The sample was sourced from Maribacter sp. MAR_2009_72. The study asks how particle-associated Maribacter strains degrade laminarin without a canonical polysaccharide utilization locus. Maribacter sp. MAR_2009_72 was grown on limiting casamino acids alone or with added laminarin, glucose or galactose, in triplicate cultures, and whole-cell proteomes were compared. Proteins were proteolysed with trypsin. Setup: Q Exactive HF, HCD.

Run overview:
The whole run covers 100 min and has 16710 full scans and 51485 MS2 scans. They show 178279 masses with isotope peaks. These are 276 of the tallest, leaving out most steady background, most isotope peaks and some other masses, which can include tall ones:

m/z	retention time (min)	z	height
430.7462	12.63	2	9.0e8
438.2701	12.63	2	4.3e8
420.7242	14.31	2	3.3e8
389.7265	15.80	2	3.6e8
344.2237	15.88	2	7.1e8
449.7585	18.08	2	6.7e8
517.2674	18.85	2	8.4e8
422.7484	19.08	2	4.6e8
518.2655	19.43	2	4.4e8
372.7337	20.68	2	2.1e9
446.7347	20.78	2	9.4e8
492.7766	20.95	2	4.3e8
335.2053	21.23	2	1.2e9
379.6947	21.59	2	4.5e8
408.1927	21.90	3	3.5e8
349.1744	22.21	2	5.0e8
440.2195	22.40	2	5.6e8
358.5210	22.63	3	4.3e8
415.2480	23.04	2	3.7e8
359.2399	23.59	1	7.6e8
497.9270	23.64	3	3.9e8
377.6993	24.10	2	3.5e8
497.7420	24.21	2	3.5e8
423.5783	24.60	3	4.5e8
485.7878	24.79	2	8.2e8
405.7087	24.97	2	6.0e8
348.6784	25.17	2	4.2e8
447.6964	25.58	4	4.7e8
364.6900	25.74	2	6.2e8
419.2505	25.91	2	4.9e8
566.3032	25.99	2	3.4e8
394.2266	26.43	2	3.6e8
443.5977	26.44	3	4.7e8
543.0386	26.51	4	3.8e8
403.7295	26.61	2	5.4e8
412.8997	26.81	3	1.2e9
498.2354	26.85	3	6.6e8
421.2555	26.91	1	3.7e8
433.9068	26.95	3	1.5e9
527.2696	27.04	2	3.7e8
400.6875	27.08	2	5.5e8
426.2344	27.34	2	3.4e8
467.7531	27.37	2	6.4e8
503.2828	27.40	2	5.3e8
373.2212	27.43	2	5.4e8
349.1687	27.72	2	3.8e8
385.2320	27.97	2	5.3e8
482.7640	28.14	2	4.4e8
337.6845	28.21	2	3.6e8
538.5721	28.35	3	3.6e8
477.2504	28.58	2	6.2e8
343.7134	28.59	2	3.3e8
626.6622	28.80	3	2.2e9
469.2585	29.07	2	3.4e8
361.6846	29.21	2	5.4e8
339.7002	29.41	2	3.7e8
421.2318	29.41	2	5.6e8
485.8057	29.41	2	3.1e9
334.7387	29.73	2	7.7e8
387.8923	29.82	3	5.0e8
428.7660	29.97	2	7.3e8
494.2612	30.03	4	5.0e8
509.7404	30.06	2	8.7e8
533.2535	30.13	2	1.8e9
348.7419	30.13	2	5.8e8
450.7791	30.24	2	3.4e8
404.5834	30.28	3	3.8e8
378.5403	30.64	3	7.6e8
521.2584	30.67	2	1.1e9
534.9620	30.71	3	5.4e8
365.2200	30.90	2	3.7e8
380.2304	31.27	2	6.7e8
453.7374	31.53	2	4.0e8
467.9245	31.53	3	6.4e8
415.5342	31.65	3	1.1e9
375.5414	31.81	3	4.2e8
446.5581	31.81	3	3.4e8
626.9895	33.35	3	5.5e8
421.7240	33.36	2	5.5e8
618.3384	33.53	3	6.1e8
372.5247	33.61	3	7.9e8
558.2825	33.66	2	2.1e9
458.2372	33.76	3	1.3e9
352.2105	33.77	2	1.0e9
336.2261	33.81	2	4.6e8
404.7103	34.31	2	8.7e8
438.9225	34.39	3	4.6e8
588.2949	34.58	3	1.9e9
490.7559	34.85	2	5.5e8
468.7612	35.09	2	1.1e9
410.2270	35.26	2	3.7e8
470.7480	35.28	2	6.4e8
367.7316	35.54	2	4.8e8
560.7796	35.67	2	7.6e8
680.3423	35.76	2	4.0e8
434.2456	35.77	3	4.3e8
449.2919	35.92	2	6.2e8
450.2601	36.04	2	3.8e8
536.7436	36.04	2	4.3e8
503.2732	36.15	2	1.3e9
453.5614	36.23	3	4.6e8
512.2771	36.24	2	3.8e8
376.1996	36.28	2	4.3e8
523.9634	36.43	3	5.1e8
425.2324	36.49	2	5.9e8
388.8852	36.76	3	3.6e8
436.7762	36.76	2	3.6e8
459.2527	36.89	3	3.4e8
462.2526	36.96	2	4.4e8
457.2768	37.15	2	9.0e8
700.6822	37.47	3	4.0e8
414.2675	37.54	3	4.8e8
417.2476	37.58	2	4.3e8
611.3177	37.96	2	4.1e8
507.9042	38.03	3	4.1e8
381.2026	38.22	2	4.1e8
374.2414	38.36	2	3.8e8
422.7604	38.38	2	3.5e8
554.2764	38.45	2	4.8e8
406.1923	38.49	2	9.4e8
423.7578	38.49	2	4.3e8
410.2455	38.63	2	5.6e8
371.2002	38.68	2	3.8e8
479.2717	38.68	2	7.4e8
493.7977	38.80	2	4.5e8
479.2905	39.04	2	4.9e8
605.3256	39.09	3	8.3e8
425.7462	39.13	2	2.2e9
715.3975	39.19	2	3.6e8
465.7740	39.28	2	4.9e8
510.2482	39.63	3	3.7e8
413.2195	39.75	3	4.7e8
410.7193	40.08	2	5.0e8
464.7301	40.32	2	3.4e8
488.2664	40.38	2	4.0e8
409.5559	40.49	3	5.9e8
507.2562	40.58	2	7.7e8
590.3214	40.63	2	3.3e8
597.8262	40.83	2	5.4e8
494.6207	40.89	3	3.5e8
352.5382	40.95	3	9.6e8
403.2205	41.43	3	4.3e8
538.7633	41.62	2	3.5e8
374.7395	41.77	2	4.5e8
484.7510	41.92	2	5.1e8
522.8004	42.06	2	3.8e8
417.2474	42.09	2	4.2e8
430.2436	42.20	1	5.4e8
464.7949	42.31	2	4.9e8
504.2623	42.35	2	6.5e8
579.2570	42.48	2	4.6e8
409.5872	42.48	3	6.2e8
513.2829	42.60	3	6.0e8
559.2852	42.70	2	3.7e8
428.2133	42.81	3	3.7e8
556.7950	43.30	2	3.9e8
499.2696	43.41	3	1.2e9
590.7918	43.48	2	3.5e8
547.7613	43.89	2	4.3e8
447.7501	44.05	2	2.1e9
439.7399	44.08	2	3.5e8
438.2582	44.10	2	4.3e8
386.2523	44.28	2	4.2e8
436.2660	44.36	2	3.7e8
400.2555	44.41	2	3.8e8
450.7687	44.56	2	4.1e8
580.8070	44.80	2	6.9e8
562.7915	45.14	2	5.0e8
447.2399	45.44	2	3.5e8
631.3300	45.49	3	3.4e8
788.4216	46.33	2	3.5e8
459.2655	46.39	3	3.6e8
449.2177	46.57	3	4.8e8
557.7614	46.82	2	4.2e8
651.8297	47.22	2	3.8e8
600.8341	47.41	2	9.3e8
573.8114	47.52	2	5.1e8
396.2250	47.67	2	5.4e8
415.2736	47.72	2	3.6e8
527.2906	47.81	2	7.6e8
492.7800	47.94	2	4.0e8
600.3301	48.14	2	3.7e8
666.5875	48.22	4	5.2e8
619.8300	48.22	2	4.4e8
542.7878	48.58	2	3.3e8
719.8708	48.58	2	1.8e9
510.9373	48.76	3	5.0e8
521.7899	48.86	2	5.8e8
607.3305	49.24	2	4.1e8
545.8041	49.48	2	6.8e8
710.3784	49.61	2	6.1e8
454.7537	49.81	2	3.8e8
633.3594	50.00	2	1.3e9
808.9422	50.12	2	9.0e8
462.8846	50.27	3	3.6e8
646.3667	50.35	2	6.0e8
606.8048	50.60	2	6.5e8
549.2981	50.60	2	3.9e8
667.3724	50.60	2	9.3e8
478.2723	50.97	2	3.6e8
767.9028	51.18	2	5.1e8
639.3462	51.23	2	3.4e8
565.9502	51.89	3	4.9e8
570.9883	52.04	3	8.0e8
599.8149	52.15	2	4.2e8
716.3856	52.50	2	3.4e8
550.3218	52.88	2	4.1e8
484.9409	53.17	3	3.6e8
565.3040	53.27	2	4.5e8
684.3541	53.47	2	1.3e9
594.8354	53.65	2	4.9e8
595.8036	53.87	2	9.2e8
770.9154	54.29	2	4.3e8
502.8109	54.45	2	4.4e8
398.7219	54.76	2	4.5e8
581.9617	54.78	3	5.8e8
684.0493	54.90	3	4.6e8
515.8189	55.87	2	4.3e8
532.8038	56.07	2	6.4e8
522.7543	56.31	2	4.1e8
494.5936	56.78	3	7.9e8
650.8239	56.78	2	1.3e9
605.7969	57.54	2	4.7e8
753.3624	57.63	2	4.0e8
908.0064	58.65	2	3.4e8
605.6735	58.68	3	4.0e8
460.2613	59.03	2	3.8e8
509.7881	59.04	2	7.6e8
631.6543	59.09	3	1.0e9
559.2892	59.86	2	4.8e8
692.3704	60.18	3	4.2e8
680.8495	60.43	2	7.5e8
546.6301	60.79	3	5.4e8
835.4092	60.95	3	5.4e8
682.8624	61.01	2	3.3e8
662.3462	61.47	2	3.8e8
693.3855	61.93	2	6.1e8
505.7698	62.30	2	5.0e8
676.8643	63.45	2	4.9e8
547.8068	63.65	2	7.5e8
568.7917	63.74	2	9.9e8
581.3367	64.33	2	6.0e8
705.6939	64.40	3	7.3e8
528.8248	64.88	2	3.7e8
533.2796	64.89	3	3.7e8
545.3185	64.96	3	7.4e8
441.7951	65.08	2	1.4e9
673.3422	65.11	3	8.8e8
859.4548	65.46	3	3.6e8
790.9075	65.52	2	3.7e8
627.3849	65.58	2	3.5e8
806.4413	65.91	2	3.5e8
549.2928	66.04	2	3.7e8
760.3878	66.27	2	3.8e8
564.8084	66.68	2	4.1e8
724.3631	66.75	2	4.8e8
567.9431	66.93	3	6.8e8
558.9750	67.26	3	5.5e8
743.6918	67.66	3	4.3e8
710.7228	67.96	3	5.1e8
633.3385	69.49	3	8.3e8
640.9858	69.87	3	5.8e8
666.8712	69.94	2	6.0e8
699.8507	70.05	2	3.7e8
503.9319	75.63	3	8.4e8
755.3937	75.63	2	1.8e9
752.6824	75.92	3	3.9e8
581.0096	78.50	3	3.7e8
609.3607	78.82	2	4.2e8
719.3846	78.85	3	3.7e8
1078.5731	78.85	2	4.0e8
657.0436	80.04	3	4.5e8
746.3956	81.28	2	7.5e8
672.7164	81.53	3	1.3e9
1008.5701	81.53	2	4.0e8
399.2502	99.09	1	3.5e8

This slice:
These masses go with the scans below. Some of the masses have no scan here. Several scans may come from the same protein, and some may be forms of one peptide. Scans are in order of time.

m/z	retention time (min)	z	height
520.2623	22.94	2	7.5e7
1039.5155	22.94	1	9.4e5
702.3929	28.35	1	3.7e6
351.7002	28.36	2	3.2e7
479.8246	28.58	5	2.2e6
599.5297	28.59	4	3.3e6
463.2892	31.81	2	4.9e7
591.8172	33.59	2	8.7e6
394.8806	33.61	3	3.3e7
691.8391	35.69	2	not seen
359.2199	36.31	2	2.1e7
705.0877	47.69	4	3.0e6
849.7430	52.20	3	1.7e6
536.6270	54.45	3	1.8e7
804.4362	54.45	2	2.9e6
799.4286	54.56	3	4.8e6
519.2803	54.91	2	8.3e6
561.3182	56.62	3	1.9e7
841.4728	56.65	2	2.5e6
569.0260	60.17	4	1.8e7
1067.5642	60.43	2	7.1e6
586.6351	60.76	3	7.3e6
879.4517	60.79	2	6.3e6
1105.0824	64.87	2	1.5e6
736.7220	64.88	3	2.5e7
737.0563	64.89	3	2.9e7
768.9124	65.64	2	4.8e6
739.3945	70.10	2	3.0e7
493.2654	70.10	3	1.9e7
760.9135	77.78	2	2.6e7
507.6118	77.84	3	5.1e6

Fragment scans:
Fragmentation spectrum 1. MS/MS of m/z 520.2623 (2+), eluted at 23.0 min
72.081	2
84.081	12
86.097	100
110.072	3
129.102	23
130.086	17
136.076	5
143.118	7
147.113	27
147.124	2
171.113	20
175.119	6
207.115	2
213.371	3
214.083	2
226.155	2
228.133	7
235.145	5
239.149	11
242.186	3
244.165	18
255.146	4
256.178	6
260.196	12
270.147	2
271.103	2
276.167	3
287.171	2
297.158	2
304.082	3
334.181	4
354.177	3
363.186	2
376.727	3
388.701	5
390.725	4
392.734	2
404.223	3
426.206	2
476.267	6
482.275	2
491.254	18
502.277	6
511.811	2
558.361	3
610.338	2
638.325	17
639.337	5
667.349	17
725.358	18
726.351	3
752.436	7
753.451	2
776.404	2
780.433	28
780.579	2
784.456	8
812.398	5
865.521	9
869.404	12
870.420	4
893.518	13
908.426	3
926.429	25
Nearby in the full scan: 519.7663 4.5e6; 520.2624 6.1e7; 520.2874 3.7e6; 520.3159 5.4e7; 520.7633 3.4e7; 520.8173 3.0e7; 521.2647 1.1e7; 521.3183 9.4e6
First choice: LGGSSFSQTR (prob. 0.99)
Peak labels: 86.097 [immonium L/I]; 926.429 [y9]; 171.113 [b2]; 725.358 [y6]; 491.254 [y4]; 638.325 [y5]; 869.404 [y8]; 228.133 [b3]; 143.118 [a2]; 175.119 [y1]; 812.398 [y7]; 276.167 [y2]; 404.223 [y3]; 354.177 [y6-H2O 2+]; 908.426 [y9-H2O]; 426.206 [y8-H2O 2+]; 297.158 [b4-H2O]; 363.186 [y6 2+]

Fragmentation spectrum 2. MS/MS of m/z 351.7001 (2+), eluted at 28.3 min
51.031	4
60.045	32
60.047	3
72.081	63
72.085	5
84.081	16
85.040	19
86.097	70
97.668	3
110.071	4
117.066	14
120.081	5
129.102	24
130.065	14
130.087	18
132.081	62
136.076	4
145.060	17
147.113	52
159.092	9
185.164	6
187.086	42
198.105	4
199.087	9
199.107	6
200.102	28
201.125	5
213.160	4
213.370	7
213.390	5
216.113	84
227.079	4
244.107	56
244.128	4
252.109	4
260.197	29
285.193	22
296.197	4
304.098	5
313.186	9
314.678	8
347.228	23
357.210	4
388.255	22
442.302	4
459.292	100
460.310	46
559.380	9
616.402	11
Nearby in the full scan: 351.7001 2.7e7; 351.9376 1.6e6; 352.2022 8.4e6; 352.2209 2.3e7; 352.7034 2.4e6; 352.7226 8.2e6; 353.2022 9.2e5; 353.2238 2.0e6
First choice: GWAGAIK (prob. 0.95)
Peak labels: 459.292 [y5]; 216.113 [a2]; 86.097 [immonium L/I]; 244.107 [b2]; 147.113 [y1]; 260.197 [y2]; 200.102 [internal AGA]; 129.102 [y1-H2O]; 388.255 [y4]; 130.087 [y1-NH3]; 84.081 [immonium K-NH3]; 313.186 [internal AGAI]; 159.092 [immonium W]; 314.678 [y6-NH3 2+]
Further peaks fit a co-eluting peptide: SGVISLK [z=2] - 145.060 [b2]; 244.128 [b3]; 347.228 [y3]; 357.210 [b4]; 460.310 [y4]; 559.380 [y5]; 616.402 [y6]

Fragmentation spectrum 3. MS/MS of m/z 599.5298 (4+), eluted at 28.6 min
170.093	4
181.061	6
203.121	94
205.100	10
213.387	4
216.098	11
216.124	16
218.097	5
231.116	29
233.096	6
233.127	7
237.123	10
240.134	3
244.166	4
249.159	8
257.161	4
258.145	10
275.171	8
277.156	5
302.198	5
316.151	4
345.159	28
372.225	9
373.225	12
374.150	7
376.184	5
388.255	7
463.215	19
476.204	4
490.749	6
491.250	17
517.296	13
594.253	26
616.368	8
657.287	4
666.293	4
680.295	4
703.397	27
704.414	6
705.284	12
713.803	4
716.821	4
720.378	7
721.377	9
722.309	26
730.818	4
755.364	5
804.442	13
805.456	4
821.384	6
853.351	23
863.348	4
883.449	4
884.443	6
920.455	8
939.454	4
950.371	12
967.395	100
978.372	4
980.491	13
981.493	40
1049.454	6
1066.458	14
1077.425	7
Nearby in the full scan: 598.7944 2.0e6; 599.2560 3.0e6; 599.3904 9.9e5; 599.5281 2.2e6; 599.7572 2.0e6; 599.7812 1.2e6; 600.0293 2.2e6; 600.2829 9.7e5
First choice: MTYNDSHKHESNFTSVEIQK (prob. 0.90)
Peak labels: 703.397 [y6]; 804.442 [y7]; 517.296 [y4]; 205.100 [a2]; 258.145 [y2-NH3]; 275.171 [y2]; 616.368 [y5]; 388.255 [y3]; 233.096 [b2]; 755.364 [y19 3+]; 257.161 [y2-H2O]; 713.803 [b12-H2O 2+]
Further peaks fit a co-eluting peptide: MVNMQMSNDK [z=2] - 231.116 [b2]; 345.159 [b3]; 376.184 [y3]; 463.215 [y4]; 594.253 [y5]; 722.309 [y6]; 853.351 [y7]; 967.395 [y8]; 1066.458 [y9]

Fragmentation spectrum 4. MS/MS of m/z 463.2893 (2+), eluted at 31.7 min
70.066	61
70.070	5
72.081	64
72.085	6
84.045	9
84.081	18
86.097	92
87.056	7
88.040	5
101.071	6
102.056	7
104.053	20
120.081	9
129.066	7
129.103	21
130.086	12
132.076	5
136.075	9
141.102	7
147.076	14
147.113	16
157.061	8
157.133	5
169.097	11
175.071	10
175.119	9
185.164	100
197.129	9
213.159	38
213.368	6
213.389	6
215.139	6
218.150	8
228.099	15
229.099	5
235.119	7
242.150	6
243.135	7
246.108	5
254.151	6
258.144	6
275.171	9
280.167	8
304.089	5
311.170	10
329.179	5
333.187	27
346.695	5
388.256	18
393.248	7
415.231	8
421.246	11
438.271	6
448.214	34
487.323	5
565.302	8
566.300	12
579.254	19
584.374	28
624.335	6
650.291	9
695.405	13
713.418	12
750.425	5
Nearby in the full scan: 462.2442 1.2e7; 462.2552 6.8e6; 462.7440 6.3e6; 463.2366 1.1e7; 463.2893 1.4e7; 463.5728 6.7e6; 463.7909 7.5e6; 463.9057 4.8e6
First choice: VIEPVLQK (prob. 0.99)
Peak labels: 185.164 [a2]; 86.097 [immonium L/I]; 72.081 [immonium V]; 70.066 [immonium P]; 213.159 [b2]; 584.374 [y5]; 129.103 [y1-H2O]; 84.081 [immonium K-NH3]; 388.256 [y3]; 147.113 [y1]; 695.405 [y6-H2O]; 713.418 [y6]; 130.086 [y1-NH3]; 421.246 [b4-H2O]; 197.129 [internal PV]; 84.045 [immonium E-H2O]; 275.171 [y2]; 243.135 [internal IE]; 102.056 [immonium E]; 101.071 [immonium Q]; 258.144 [y2-NH3]; 438.271 [internal PVLQ]; 242.150 [internal LQ]; 215.139 [internal IE-CO]; 487.323 [y4]

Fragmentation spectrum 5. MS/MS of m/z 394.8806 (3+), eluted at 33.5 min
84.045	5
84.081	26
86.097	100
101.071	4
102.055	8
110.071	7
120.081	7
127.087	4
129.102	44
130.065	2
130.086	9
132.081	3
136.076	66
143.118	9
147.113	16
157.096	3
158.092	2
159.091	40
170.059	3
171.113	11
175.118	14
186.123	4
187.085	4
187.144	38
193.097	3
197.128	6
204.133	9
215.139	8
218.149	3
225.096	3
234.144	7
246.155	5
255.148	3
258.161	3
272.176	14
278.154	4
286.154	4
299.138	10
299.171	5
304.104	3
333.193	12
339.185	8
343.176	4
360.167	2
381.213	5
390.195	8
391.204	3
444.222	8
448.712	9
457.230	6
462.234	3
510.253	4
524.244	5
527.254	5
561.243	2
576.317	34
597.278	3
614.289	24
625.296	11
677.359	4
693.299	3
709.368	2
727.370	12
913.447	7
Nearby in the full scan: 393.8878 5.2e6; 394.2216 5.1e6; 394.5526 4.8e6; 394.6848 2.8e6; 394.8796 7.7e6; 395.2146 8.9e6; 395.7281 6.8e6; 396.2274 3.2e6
First choice: LGVWISHGEGK (prob. 0.99)
Peak labels: 86.097 [immonium L/I]; 129.102 [y1-H2O]; 159.091 [immonium W]; 84.081 [immonium K-NH3]; 614.289 [y6]; 147.113 [y1]; 727.370 [y7]; 171.113 [b2]; 299.138 [y6-NH3 2+]; 143.118 [a2]; 130.086 [y1-NH3]; 204.133 [y2]; 448.712 [y8-NH3 2+]; 390.195 [y4]; 102.055 [immonium E]; 110.071 [immonium H]; 913.447 [y8]; 457.230 [y8 2+]; 84.045 [immonium E-H2O]; 527.254 [y5]; 286.154 [internal VW]; 343.176 [internal GVW]; 186.123 [y2-H2O]; 225.096 [internal SH]; 157.096 [internal GV]; 258.161 [internal VW-CO]; 709.368 [y7-H2O]

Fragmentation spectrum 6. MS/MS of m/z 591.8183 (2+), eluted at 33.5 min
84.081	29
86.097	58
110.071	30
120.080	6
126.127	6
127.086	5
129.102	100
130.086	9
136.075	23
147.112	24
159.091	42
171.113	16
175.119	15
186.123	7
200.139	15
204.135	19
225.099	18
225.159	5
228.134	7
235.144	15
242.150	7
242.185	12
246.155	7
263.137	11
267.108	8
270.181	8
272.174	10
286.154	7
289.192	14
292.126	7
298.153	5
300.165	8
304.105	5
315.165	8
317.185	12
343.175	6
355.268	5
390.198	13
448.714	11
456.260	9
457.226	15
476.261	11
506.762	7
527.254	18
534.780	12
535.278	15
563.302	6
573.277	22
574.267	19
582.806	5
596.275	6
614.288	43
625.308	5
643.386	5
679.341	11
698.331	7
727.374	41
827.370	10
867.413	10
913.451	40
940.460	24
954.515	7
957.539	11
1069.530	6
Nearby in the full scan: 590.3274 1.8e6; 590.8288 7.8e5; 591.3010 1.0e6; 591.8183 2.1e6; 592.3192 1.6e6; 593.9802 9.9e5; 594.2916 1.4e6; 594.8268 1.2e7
The same neutral mass as scan 5, at another charge and at about the same time. Recurring here: that scan's y1, y2, y4, y5, y6, y7, y8 and y8 2+.
First choice: LGVWISHGEGK (prob. 0.99)
Peak labels: 129.102 [y1-H2O]; 86.097 [immonium L/I]; 614.288 [y6]; 159.091 [immonium W]; 727.374 [y7]; 913.451 [y8]; 110.071 [immonium H]; 84.081 [immonium K-NH3]; 147.112 [y1]; 204.135 [y2]; 225.099 [internal SH]; 527.254 [y5]; 171.113 [b2]; 535.278 [y10 2+]; 457.226 [y8 2+]; 390.198 [y4]; 242.185 [a3]; 448.714 [y8-NH3 2+]; 130.086 [y1-NH3]; 456.260 [b4]; 270.181 [b3]; 315.165 [y3-H2O]; 186.123 [y2-H2O]; 286.154 [internal VW]; 506.762 [y9 2+]; 343.175 [internal GVW]; 1069.530 [y10]; 596.275 [y6-H2O]; 582.806 [prec-H2O 2+]

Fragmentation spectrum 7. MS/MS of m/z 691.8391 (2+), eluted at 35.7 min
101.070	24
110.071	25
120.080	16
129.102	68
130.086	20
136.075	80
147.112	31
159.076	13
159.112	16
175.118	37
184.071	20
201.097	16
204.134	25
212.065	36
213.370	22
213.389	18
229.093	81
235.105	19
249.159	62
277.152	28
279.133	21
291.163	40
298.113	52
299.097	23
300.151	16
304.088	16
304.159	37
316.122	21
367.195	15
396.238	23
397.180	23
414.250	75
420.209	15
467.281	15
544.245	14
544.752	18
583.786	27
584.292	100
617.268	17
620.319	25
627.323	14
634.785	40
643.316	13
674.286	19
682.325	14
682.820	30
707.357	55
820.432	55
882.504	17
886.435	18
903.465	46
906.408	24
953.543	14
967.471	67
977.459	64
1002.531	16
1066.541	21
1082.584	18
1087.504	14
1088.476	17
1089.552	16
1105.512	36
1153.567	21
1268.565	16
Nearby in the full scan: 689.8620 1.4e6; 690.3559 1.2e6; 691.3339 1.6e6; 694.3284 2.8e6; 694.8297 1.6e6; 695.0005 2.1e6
First choice: NNSVM(ox)LSSLEGSK selected as M+1 (prob. 0.99)
Peak labels: 229.093 [b2]; 129.102 [y1-H2O]; 967.471 [y9]; 707.357 [y7]; 820.432 [y8]; 298.113 [b3-H2O]; 291.163 [y3]; 212.065 [b2-NH3]; 147.112 [y1]; 682.820 [prec-NH3 2+]; 620.319 [y6]; 397.180 [b4-H2O]; 299.097 [b3-NH3]; 1066.541 [y10]; 316.122 [b3]; 1153.567 [y11]; 130.086 [y1-NH3]; 300.151 [internal LEG]; 201.097 [a2]; 420.209 [y4]; 682.325 [prec-H2O 2+]

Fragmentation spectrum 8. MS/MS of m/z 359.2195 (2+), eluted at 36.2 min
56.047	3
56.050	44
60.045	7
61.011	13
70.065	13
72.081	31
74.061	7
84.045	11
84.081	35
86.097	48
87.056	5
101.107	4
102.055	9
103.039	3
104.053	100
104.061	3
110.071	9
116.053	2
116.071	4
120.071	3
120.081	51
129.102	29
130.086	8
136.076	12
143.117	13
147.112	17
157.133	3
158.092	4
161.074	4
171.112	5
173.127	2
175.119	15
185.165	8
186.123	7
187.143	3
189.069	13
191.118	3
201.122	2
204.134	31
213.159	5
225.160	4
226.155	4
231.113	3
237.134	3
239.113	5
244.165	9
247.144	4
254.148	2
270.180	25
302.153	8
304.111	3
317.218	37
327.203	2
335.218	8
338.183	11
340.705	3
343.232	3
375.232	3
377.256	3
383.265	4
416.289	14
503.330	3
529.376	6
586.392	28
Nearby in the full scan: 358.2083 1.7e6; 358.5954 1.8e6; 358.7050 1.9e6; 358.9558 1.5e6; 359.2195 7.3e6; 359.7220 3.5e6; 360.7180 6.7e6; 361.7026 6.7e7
First choice: MGLVIGK (prob. 0.99)
Peak labels: 104.053 [immonium M]; 86.097 [immonium L/I]; 317.218 [y3]; 84.081 [immonium K-NH3]; 204.134 [y2]; 72.081 [immonium V]; 129.102 [y1-H2O]; 586.392 [y6]; 270.180 [internal GLV]; 147.112 [y1]; 416.289 [y4]; 189.069 [b2]; 143.117 [internal GL-CO]; 185.165 [internal LV-CO]; 302.153 [b3]; 130.086 [y1-NH3]; 186.123 [y2-H2O]; 213.159 [internal LV]; 171.112 [internal GL]; 161.074 [a2]; 383.265 [internal GLVI]; 101.107 [immonium K]

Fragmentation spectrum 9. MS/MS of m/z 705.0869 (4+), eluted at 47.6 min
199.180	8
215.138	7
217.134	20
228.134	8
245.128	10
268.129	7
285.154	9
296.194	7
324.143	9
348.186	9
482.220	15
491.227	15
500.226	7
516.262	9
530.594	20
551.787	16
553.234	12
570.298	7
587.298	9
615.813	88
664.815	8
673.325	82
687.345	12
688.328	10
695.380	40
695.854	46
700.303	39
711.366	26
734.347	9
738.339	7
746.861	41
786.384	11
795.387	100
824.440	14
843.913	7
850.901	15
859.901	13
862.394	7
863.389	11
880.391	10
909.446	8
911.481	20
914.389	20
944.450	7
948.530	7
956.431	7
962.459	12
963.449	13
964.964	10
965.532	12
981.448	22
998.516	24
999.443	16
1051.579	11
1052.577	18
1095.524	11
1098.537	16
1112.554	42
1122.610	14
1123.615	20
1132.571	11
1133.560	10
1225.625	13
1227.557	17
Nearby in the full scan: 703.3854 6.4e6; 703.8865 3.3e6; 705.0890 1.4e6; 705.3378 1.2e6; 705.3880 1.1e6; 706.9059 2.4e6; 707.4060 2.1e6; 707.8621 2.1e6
First choice: AETHNFPTTVEPFN(deam)GAATGAGGEIRDR selected as M+1 (prob. 0.90)
Peak labels: 795.387 [y16 2+]; 615.813 [y13 2+]; 673.325 [y14 2+]; 746.861 [y15 2+]; 700.303 [b6]; 981.448 [b9-H2O]; 217.134 [internal FP-CO]; 530.594 [y16 3+]; 1227.557 [b11]; 551.787 [y11 2+]; 999.443 [b9]; 1098.537 [b10]; 491.227 [b9-H2O 2+]; 850.901 [y17-H2O 2+]; 859.901 [y17 2+]; 963.449 [b19-H2O 2+]; 553.234 [b5]; 1132.571 [y22 2+]; 786.384 [y16-H2O 2+]; 880.391 [b8-H2O]; 245.128 [internal FP]; 587.298 [y12 2+]; 516.262 [y10 2+]; 909.446 [y18 2+]; 664.815 [y14-NH3 2+]; 738.339 [y15-NH3 2+]; 500.226 [b9 2+]

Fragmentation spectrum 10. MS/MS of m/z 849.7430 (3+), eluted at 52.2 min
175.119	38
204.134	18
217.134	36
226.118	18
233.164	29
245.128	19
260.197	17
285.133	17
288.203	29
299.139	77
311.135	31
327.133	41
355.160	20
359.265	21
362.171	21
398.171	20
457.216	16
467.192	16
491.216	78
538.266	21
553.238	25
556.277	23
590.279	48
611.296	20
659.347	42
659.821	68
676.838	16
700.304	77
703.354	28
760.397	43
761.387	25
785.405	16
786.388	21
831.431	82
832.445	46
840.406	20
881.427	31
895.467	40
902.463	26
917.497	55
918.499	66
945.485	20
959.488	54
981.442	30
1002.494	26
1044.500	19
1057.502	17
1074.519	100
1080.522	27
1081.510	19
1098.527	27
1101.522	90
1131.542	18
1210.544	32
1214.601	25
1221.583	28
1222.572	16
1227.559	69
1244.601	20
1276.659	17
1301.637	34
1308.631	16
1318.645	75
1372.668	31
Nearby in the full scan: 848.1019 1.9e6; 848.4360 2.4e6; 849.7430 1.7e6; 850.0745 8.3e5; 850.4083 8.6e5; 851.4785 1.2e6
First choice: AETHNFPTTVEPFN(deam)GAATGAGGEIR selected as M+2 (prob. 0.90)
Peak labels: 1074.519 [y12]; 831.431 [y9]; 700.304 [b6]; 1318.645 [y14]; 1227.559 [b11]; 659.821 [y14 2+]; 959.488 [y11]; 760.397 [y8]; 659.347 [y7]; 175.119 [y1]; 217.134 [internal FP-CO]; 1210.544 [b11-NH3]; 981.442 [b9-H2O]; 288.203 [y2]; 1221.583 [y13]; 1098.527 [b10]; 902.463 [y10]; 553.238 [b5]; 611.296 [y13 2+]; 245.128 [internal FP]

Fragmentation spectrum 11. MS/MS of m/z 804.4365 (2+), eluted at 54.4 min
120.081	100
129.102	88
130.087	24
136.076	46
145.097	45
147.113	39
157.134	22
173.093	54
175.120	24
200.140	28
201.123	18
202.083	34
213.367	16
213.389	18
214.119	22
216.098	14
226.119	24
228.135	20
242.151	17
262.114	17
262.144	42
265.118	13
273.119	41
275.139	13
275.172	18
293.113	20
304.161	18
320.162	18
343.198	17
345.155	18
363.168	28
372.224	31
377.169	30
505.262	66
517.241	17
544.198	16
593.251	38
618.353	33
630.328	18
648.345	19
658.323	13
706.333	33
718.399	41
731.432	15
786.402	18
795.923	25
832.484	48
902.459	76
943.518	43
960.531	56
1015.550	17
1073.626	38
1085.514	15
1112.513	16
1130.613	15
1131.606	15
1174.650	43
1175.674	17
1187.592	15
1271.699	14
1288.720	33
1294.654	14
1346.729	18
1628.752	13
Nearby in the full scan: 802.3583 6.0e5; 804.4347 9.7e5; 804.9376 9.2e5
First choice: TVFNTVQSLIKDDK (prob. 0.95)
Peak labels: 120.081 [immonium F]; 129.102 [y1-H2O]; 505.262 [y4]; 262.144 [y2]; 147.113 [y1]; 618.353 [y5]; 377.169 [y3]; 363.168 [internal FNT]; 795.923 [prec-NH3 2+]; 130.087 [y1-NH3]; 1346.729 [b12]; 201.123 [b2]; 345.155 [internal FNT-H2O]; 731.432 [y6]

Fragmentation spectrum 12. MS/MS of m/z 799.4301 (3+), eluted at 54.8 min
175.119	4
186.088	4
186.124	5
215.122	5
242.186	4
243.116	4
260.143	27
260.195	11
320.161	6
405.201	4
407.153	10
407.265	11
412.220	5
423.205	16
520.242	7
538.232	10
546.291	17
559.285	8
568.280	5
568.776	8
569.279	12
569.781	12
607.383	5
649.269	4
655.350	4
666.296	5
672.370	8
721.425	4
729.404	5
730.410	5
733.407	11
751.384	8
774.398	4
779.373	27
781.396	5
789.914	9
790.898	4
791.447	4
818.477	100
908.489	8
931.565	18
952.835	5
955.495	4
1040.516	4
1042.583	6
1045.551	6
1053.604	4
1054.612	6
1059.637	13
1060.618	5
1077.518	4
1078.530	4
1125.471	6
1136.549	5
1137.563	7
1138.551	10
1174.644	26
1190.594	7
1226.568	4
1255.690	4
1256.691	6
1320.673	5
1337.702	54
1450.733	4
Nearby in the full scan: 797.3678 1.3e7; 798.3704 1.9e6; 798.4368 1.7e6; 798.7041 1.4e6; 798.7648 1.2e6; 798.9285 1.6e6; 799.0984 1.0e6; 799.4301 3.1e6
First choice: GKEGIATSIGHSPISALIDPSAGSK selected as M+3 (prob. 0.60)
Peak labels: 546.291 [y6]; 1045.551 [y11]; 1256.691 [y13 M+1]; 186.124 [b2]; 774.398 [y8]; 1255.690 [y13]

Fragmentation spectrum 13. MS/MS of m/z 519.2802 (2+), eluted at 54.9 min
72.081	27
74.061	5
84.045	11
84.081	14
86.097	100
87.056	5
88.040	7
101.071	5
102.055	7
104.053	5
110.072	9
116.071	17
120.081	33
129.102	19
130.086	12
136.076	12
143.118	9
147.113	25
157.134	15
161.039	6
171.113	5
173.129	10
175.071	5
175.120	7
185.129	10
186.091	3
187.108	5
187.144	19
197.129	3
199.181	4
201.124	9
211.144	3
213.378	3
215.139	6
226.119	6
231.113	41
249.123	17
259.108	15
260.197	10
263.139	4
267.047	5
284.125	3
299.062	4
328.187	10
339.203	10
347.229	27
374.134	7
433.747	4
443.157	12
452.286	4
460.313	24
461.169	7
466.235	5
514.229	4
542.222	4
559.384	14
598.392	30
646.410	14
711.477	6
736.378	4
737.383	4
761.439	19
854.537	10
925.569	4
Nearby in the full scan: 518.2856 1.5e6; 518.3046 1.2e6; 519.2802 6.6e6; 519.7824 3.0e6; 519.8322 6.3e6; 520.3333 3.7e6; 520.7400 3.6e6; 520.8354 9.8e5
First choice: EFDSVISLK (prob. 0.99)
Peak labels: 86.097 [immonium L/I]; 120.081 [immonium F]; 72.081 [immonium V]; 347.229 [y3]; 147.113 [y1]; 460.313 [y4]; 761.439 [y7]; 129.102 [y1-H2O]; 249.123 [a2]; 259.108 [b2-H2O]; 84.081 [immonium K-NH3]; 646.410 [y6]; 559.384 [y5]; 130.086 [y1-NH3]; 84.045 [immonium E-H2O]; 260.197 [y2]; 173.129 [internal IS-CO]; 201.124 [internal IS]; 88.040 [immonium D]; 461.169 [b4-H2O]; 102.055 [a1]; 374.134 [b3-H2O]; 187.108 [internal SV]

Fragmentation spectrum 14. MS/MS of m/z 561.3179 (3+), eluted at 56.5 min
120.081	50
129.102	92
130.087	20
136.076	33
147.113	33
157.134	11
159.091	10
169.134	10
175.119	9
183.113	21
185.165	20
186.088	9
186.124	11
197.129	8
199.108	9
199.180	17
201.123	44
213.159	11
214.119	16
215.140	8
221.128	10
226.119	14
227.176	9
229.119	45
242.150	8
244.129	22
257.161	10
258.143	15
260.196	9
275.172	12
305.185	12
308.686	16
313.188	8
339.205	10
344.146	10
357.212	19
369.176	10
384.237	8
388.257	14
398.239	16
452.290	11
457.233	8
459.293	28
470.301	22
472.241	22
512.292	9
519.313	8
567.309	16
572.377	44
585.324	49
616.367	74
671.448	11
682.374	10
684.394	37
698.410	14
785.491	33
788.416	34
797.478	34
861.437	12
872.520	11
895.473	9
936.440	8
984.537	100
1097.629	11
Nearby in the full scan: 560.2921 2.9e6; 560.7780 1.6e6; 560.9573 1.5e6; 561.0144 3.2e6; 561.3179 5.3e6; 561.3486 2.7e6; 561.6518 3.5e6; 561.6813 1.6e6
First choice: IDLDKLPVGDPTLSAK (prob. 0.99)
Peak labels: 984.537 [y10]; 129.102 [y1-H2O]; 616.367 [y6]; 585.324 [b5]; 229.119 [b2]; 201.123 [a2]; 788.416 [y8]; 147.113 [y1]; 470.301 [internal LDKL]; 472.241 [internal DLDK]; 130.087 [y1-NH3]; 357.212 [internal LDK]; 308.686 [y6 2+]; 567.309 [b5-H2O]; 398.239 [b7 2+]; 698.410 [b6]; 305.185 [y3]; 1097.629 [y11]; 369.176 [internal PVGD]; 344.146 [internal DLD]; 457.233 [b4]; 519.313 [y5]
Further peaks fit a co-eluting peptide: IVKDVEIVNVLAIQK [z=3] - 213.159 [b2]; 275.172 [y2]; 388.257 [y3]; 459.293 [y4]; 572.377 [y5]; 671.448 [y6]; 684.394 [b6]; 785.491 [y7]; 797.478 [b7]

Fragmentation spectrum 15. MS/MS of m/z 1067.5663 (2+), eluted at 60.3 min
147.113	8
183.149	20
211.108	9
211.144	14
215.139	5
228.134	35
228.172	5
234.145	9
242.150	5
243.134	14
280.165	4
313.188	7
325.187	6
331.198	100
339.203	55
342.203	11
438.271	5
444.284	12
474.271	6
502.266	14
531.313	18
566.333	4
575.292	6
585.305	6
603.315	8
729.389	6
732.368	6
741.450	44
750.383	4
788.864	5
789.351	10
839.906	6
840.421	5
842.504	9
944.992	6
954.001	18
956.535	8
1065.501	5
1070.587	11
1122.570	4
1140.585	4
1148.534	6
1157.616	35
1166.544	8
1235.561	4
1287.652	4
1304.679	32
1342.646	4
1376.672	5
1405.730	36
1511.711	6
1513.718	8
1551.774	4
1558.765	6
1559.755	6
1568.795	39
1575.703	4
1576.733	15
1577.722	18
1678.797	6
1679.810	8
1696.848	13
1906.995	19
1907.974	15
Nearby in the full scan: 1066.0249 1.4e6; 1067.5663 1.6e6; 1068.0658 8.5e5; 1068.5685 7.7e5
First choice: none found

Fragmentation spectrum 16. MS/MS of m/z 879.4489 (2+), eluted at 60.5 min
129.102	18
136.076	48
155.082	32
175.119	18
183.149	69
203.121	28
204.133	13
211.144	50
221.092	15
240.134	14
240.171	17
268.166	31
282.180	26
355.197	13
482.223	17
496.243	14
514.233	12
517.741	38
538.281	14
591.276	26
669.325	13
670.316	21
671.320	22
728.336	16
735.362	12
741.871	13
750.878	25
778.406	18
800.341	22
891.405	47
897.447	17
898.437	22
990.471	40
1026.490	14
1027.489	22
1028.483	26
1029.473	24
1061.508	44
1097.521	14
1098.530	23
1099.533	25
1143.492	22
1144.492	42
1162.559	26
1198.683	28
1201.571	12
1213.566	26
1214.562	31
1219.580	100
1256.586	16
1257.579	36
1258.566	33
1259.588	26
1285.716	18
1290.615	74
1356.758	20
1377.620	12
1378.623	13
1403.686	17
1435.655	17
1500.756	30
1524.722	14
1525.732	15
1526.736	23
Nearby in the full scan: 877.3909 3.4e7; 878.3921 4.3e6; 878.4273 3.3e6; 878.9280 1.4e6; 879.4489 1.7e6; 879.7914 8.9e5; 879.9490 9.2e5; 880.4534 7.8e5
First choice: GSLPLAGTAVYMTAYSR (prob. 0.90); else GSLPLAGTAVYM(ox)TAFSR (prob. 0.10)
Peak labels for the first candidate: 1219.580 [y11]; 1290.615 [y12]; 136.076 [immonium Y]; 891.405 [y7]; 1061.508 [y9]; 990.471 [y8]; 1500.756 [y14]; 1162.559 [y10]; 282.180 [internal PLA]; 750.878 [y14 2+]; 175.119 [y1]; 1403.686 [y13]; 728.336 [y6]; 496.243 [y4]; 240.134 [b3-H2O]; 741.871 [y14-H2O 2+]; 355.197 [b4]; 1201.571 [y11-H2O]

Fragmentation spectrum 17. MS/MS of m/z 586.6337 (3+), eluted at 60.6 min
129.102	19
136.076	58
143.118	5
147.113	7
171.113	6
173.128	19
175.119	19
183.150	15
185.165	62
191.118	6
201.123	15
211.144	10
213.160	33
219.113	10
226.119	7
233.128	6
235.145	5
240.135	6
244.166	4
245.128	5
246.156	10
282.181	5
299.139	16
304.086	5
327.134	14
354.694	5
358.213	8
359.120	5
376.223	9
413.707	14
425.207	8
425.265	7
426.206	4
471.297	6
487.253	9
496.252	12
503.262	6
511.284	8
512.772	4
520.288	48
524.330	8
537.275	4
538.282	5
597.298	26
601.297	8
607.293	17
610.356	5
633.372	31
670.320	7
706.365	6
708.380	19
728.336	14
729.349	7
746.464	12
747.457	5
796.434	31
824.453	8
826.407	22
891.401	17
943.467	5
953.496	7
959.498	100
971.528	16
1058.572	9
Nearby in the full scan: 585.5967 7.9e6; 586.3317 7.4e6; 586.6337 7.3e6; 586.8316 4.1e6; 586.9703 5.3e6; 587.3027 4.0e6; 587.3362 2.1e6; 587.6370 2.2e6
Same neutral mass as scan 16, at another charge and at about the same time. The peaks in common include that scan's y1, y4, y6 and y7.
First choice: GSLPLAGTAVYMTAYSR (prob. 0.90)
Peak labels: 136.076 [immonium Y]; 597.298 [y5]; 175.119 [y1]; 891.401 [y7]; 728.336 [y6]; 496.252 [y4]; 601.297 [y11-H2O 2+]; 425.207 [y3]; 240.135 [b3-H2O]; 245.128 [y2-NH3]
Further peaks fit a co-eluting peptide: KFPFLILAPQNPNEK [z=3] - 147.113 [y1]; 487.253 [y4]; 520.288 [b4]; 633.372 [b5]; 729.349 [y6]; 826.407 [y7]

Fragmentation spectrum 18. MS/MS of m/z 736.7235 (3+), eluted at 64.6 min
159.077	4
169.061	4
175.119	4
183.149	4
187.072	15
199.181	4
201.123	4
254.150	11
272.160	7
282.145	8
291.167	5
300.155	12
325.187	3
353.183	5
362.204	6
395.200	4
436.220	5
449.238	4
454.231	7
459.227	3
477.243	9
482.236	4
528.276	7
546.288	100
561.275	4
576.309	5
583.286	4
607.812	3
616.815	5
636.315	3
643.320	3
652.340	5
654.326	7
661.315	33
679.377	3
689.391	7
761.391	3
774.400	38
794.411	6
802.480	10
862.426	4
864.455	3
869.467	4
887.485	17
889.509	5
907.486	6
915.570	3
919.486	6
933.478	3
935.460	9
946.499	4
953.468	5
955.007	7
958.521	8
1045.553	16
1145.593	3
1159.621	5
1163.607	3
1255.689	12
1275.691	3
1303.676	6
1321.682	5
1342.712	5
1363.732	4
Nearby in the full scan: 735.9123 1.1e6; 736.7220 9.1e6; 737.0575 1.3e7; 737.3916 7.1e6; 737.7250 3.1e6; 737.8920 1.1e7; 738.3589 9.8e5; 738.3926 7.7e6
First choice: EGIATSIGHSPISALIDPSAGSK (prob. 0.99)
Peak labels: 546.288 [y6]; 774.400 [y8]; 661.315 [y7]; 887.485 [y9]; 1045.553 [y11]; 187.072 [b2]; 1255.689 [y13]; 300.155 [b3]; 477.243 [b10 2+]; 935.460 [b10-H2O]; 282.145 [b3-H2O]; 958.521 [y10]; 955.007 [y20 2+]; 272.160 [a3]; 454.231 [b5-H2O]; 528.276 [y6-H2O]; 362.204 [y4]; 1303.676 [b14-H2O]; 919.486 [y19 2+]; 1321.682 [b14]; 953.468 [b10]; 291.167 [y3]; 616.815 [b13-H2O 2+]; 652.340 [b14-H2O 2+]; 1342.712 [y14]; 353.183 [b4-H2O]; 946.499 [y20-NH3 2+]; 169.061 [b2-H2O]; 449.238 [y5]; 201.123 [internal SI]; 869.467 [y9-H2O]; 159.077 [a2]; 1145.593 [b12-H2O]; 1163.607 [b12]

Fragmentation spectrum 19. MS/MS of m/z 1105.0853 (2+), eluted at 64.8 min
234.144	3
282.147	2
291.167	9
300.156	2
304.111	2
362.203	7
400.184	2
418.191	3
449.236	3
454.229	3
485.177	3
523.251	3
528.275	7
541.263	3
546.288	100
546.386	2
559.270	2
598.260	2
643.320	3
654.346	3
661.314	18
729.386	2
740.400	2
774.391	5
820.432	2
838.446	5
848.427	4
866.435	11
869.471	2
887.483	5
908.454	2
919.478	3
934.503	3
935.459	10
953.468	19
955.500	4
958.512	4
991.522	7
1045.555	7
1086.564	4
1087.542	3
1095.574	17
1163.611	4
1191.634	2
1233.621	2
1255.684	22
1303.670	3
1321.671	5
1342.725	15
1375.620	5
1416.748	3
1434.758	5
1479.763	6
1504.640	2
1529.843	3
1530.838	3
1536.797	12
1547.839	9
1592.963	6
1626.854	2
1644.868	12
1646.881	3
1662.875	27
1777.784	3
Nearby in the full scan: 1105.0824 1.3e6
First choice: EGIATSIGHSPISALIDPSAGSK selected as M+1 (prob. 0.99)
Peak labels: 546.288 [y6]; 1662.875 [b17]; 1255.684 [y13]; 953.468 [b10]; 661.314 [y7]; 1095.574 [prec-H2O 2+]; 1342.725 [y14]; 1536.797 [y16]; 1644.868 [b17-H2O]; 866.435 [b9]; 935.459 [b10-H2O]; 1547.839 [b16]; 291.167 [y3]; 362.203 [y4]; 528.275 [y6-H2O]; 1045.555 [y11]; 1479.763 [y15]; 1321.671 [b14]; 887.483 [y9]; 774.391 [y8]; 838.446 [a9]; 1434.758 [b15]; 1163.611 [b12]; 848.427 [b9-H2O]; 958.512 [y10]; 919.478 [y19 2+]; 1530.838 [b16-H2O M+1]; 1303.670 [b14-H2O]; 541.263 [b6-H2O]; 449.236 [y5]; 234.144 [y2]; 654.346 [b7-H2O]; 454.229 [b5-H2O]; 1529.843 [b16-H2O]; 1416.748 [b15-H2O]; 869.471 [y9-H2O]; 400.184 [internal PSAGS]; 740.400 [y15 2+]; 559.270 [b6]; 282.147 [b3-H2O]; 300.156 [b3]; 729.386 [b8]

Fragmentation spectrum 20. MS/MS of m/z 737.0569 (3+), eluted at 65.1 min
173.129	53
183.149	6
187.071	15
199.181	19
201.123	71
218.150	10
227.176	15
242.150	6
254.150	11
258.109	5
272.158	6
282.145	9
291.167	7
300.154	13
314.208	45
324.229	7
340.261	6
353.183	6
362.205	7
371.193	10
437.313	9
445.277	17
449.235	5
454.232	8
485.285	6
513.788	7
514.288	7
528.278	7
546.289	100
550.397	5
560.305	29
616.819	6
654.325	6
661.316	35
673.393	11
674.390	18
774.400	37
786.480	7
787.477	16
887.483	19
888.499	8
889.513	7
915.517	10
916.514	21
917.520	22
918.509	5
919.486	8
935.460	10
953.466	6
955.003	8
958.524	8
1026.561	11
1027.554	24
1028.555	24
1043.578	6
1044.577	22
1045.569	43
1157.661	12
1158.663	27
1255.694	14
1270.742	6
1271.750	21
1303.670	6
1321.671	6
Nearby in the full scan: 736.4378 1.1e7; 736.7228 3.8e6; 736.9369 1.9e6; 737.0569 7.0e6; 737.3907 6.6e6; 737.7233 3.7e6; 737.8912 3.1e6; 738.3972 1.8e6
First choice: EGIATSIGHSPISALIDPSAGSK selected as M+1 (prob. 0.99)
Peak labels: 546.289 [y6]; 201.123 [internal SI]; 173.129 [internal SI-CO]; 774.400 [y8]; 661.316 [y7]; 1028.555 [y11-H2O M+1]; 1027.554 [y11-H2O]; 199.181 [internal LI-CO]; 887.483 [y9]; 227.176 [internal LI]; 187.071 [b2]; 1255.694 [y13]; 300.154 [b3]; 935.460 [b10-H2O]; 371.193 [b4]; 282.145 [b3-H2O]; 454.232 [b5-H2O]; 955.003 [y20 2+]; 919.486 [y19 2+]; 958.524 [y10]; 528.278 [y6-H2O]; 362.205 [y4]; 291.167 [y3]; 242.150 [internal GIA]; 1321.671 [b14]; 953.466 [b10]; 353.183 [b4-H2O]; 616.819 [b13-H2O 2+]; 272.158 [a3]; 1303.670 [b14-H2O]; 449.235 [y5]

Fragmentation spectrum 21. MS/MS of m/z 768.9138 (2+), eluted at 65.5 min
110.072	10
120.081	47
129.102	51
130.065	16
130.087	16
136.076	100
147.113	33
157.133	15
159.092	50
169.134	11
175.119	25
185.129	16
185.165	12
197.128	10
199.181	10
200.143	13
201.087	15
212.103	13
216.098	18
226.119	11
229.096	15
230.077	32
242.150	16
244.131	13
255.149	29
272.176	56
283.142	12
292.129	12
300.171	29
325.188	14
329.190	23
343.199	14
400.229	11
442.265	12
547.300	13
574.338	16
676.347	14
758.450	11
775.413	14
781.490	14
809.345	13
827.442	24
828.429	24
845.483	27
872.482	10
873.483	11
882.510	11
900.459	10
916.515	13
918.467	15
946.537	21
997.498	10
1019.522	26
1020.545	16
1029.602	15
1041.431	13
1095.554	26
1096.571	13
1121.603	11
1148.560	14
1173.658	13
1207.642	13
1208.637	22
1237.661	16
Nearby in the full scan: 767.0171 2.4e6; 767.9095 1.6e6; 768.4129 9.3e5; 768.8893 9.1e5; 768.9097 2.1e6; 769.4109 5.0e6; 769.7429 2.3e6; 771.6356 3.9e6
First choice: WLYQTPM(ox)DILIK (prob. 0.70); else DKVVPMIVDYVMK (prob. 0.15)
Peak labels for the first candidate: 136.076 [immonium Y]; 272.176 [a2]; 129.102 [y1-H2O]; 159.092 [immonium W]; 147.113 [y1]; 300.171 [b2]; 845.483 [y7]; 946.537 [y8]; 130.087 [y1-NH3]; 1237.661 [y10]; 781.490 [y7-CH4SO]; 1173.658 [y10-CH4SO]

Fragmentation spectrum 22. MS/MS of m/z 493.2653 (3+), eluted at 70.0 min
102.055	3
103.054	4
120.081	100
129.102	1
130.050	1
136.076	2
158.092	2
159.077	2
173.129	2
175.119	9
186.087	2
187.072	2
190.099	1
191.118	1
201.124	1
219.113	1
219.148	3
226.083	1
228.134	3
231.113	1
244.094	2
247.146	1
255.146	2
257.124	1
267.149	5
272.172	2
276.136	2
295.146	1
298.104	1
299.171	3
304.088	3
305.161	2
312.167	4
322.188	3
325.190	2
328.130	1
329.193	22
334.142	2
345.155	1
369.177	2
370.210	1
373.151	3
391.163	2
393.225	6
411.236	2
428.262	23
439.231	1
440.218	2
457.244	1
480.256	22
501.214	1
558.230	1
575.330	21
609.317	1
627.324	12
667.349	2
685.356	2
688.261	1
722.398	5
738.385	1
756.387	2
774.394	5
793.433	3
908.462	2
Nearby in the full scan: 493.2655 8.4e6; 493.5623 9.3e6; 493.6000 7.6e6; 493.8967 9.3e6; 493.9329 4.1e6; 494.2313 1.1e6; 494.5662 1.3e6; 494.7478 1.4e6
First choice: INAASLDAFFVGPR (prob. 0.99)
Peak labels: 120.081 [immonium F]; 428.262 [y4]; 329.193 [y3]; 575.330 [y5]; 175.119 [y1]; 722.398 [y6]; 267.149 [internal FF-CO]; 312.167 [y3-NH3]; 299.171 [b3]; 219.148 [internal FV-CO]; 228.134 [b2]; 793.433 [y7]; 255.146 [y2-NH3]; 272.172 [y2]; 908.462 [y8]; 756.387 [b8]; 173.129 [internal SL-CO]; 685.356 [b7]; 158.092 [y1-NH3]; 187.072 [internal DA]; 667.349 [b7-H2O]; 159.077 [internal AS]; 440.218 [b5-NH3]; 411.236 [y4-NH3]; 186.087 [internal NA]; 334.142 [internal DAF]; 201.124 [internal SL]; 439.231 [b5-H2O]; 191.118 [internal AF-CO]; 738.385 [b8-H2O]; 457.244 [b5]; 295.146 [internal FF]; 219.113 [internal AF]; 257.124 [internal NAA]; 370.210 [b4]; 247.146 [internal FV]
Further peaks fit a co-eluting peptide: ENFQGEFFSAFR [z=3] - 244.094 [b2]; 322.188 [y2]; 391.163 [b3]; 393.225 [y3]; 480.256 [y4]; 627.324 [y5]; 774.394 [y6]

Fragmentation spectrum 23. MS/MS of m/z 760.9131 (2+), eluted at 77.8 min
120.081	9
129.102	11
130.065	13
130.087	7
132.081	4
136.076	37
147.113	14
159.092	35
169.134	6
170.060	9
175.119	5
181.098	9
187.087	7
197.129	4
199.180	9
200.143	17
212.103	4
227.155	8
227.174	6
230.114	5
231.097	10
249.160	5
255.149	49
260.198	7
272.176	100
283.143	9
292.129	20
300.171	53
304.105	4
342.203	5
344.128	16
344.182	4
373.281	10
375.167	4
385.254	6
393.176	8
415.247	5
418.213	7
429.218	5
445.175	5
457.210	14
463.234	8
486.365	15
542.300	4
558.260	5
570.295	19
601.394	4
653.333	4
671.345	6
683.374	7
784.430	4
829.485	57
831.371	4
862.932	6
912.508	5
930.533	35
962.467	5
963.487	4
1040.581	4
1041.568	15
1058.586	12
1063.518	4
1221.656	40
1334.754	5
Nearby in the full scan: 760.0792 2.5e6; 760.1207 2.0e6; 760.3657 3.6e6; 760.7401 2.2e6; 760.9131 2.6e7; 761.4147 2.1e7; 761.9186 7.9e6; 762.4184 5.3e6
First choice: WLYQTPMDILIK (prob. 0.99)
Peak labels: 272.176 [a2]; 829.485 [y7]; 300.171 [b2]; 1221.656 [y10]; 136.076 [immonium Y]; 930.533 [y8]; 159.092 [immonium W]; 292.129 [internal YQ]; 570.295 [internal PMDIL]; 344.128 [internal PMD]; 1041.568 [y9-NH3]; 486.365 [y4]; 457.210 [internal PMDI]; 147.113 [y1]; 1058.586 [y9]; 129.102 [y1-H2O]; 373.281 [y3]; 199.180 [internal IL-CO]; 393.176 [internal YQT]; 463.234 [b3]; 130.087 [y1-NH3]; 260.198 [y2]; 227.174 [internal IL]; 342.203 [internal DIL]; 415.247 [y7 2+]; 445.175 [internal TPMD]; 230.114 [internal QT]; 212.103 [internal QT-H2O]; 1040.581 [y9-H2O]; 375.167 [internal YQT-H2O]; 601.394 [y5]

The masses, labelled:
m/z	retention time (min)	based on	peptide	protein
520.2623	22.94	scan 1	LGGSSFSQTR	purL
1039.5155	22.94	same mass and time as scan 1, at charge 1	LGGSSFSQTR	purL
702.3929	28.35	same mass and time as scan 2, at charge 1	GWAGAIK	purL
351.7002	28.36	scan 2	GWAGAIK	purL
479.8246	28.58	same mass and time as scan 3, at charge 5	MTYNDSHKHESNFTSVEIQK	purL
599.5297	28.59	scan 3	MTYNDSHKHESNFTSVEIQK	purL
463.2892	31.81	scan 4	VIEPVLQK	purL
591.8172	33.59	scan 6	LGVWISHGEGK	purL
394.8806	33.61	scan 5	LGVWISHGEGK	purL
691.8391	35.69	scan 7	NNSVM(ox)LSSLEGSK selected as M+1	purL
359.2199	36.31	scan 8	MGLVIGK	purL
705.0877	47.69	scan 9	AETHNFPTTVEPFN(deam)GAATGAGGEIRDR selected as M+1	purL
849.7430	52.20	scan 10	AETHNFPTTVEPFN(deam)GAATGAGGEIR selected as M+2	purL
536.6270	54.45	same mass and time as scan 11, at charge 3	TVFNTVQSLIKDDK	purL
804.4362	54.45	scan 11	TVFNTVQSLIKDDK	purL
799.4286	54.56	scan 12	GKEGIATSIGHSPISALIDPSAGSK selected as M+3 (uncertain)	purL, if the peptide is right
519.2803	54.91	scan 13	EFDSVISLK	purL
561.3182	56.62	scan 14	IDLDKLPVGDPTLSAK	purL
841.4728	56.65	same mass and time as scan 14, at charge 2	IDLDKLPVGDPTLSAK	purL
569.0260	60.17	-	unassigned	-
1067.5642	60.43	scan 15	unassigned	-
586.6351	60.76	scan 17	GSLPLAGTAVYMTAYSR	purL
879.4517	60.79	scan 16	GSLPLAGTAVYMTAYSR	purL
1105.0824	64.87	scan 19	EGIATSIGHSPISALIDPSAGSK selected as M+1	purL
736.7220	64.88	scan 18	EGIATSIGHSPISALIDPSAGSK	purL
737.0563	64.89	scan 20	EGIATSIGHSPISALIDPSAGSK selected as M+1	purL
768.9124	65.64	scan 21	WLYQTPM(ox)DILIK (uncertain)	purL, if the peptide is right
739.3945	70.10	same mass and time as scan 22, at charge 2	INAASLDAFFVGPR	purL
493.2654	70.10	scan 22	INAASLDAFFVGPR	purL
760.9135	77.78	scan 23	WLYQTPMDILIK	purL
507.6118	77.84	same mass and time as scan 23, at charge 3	WLYQTPMDILIK	purL

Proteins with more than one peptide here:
- Scans 1, 2, 3, 4, 5, 6, 7, 8, 9, 10, 11, 13, 14, 16, 17, 18, 19, 20, 22 and 23: 16 peptides of Phosphoribosylformylglycinamidine synthase (purL, A0ABY0U8C0, Maribacter dokdonensis). These scans cover residues 39-52, 237-272, 278-294, 310-321, 488-503, 514-520, 654-676, 773-780, 797-806, 824-837, 1058-1064 and 1110-1153 of its 1240 residues. Scans 12 and 21 may belong here too.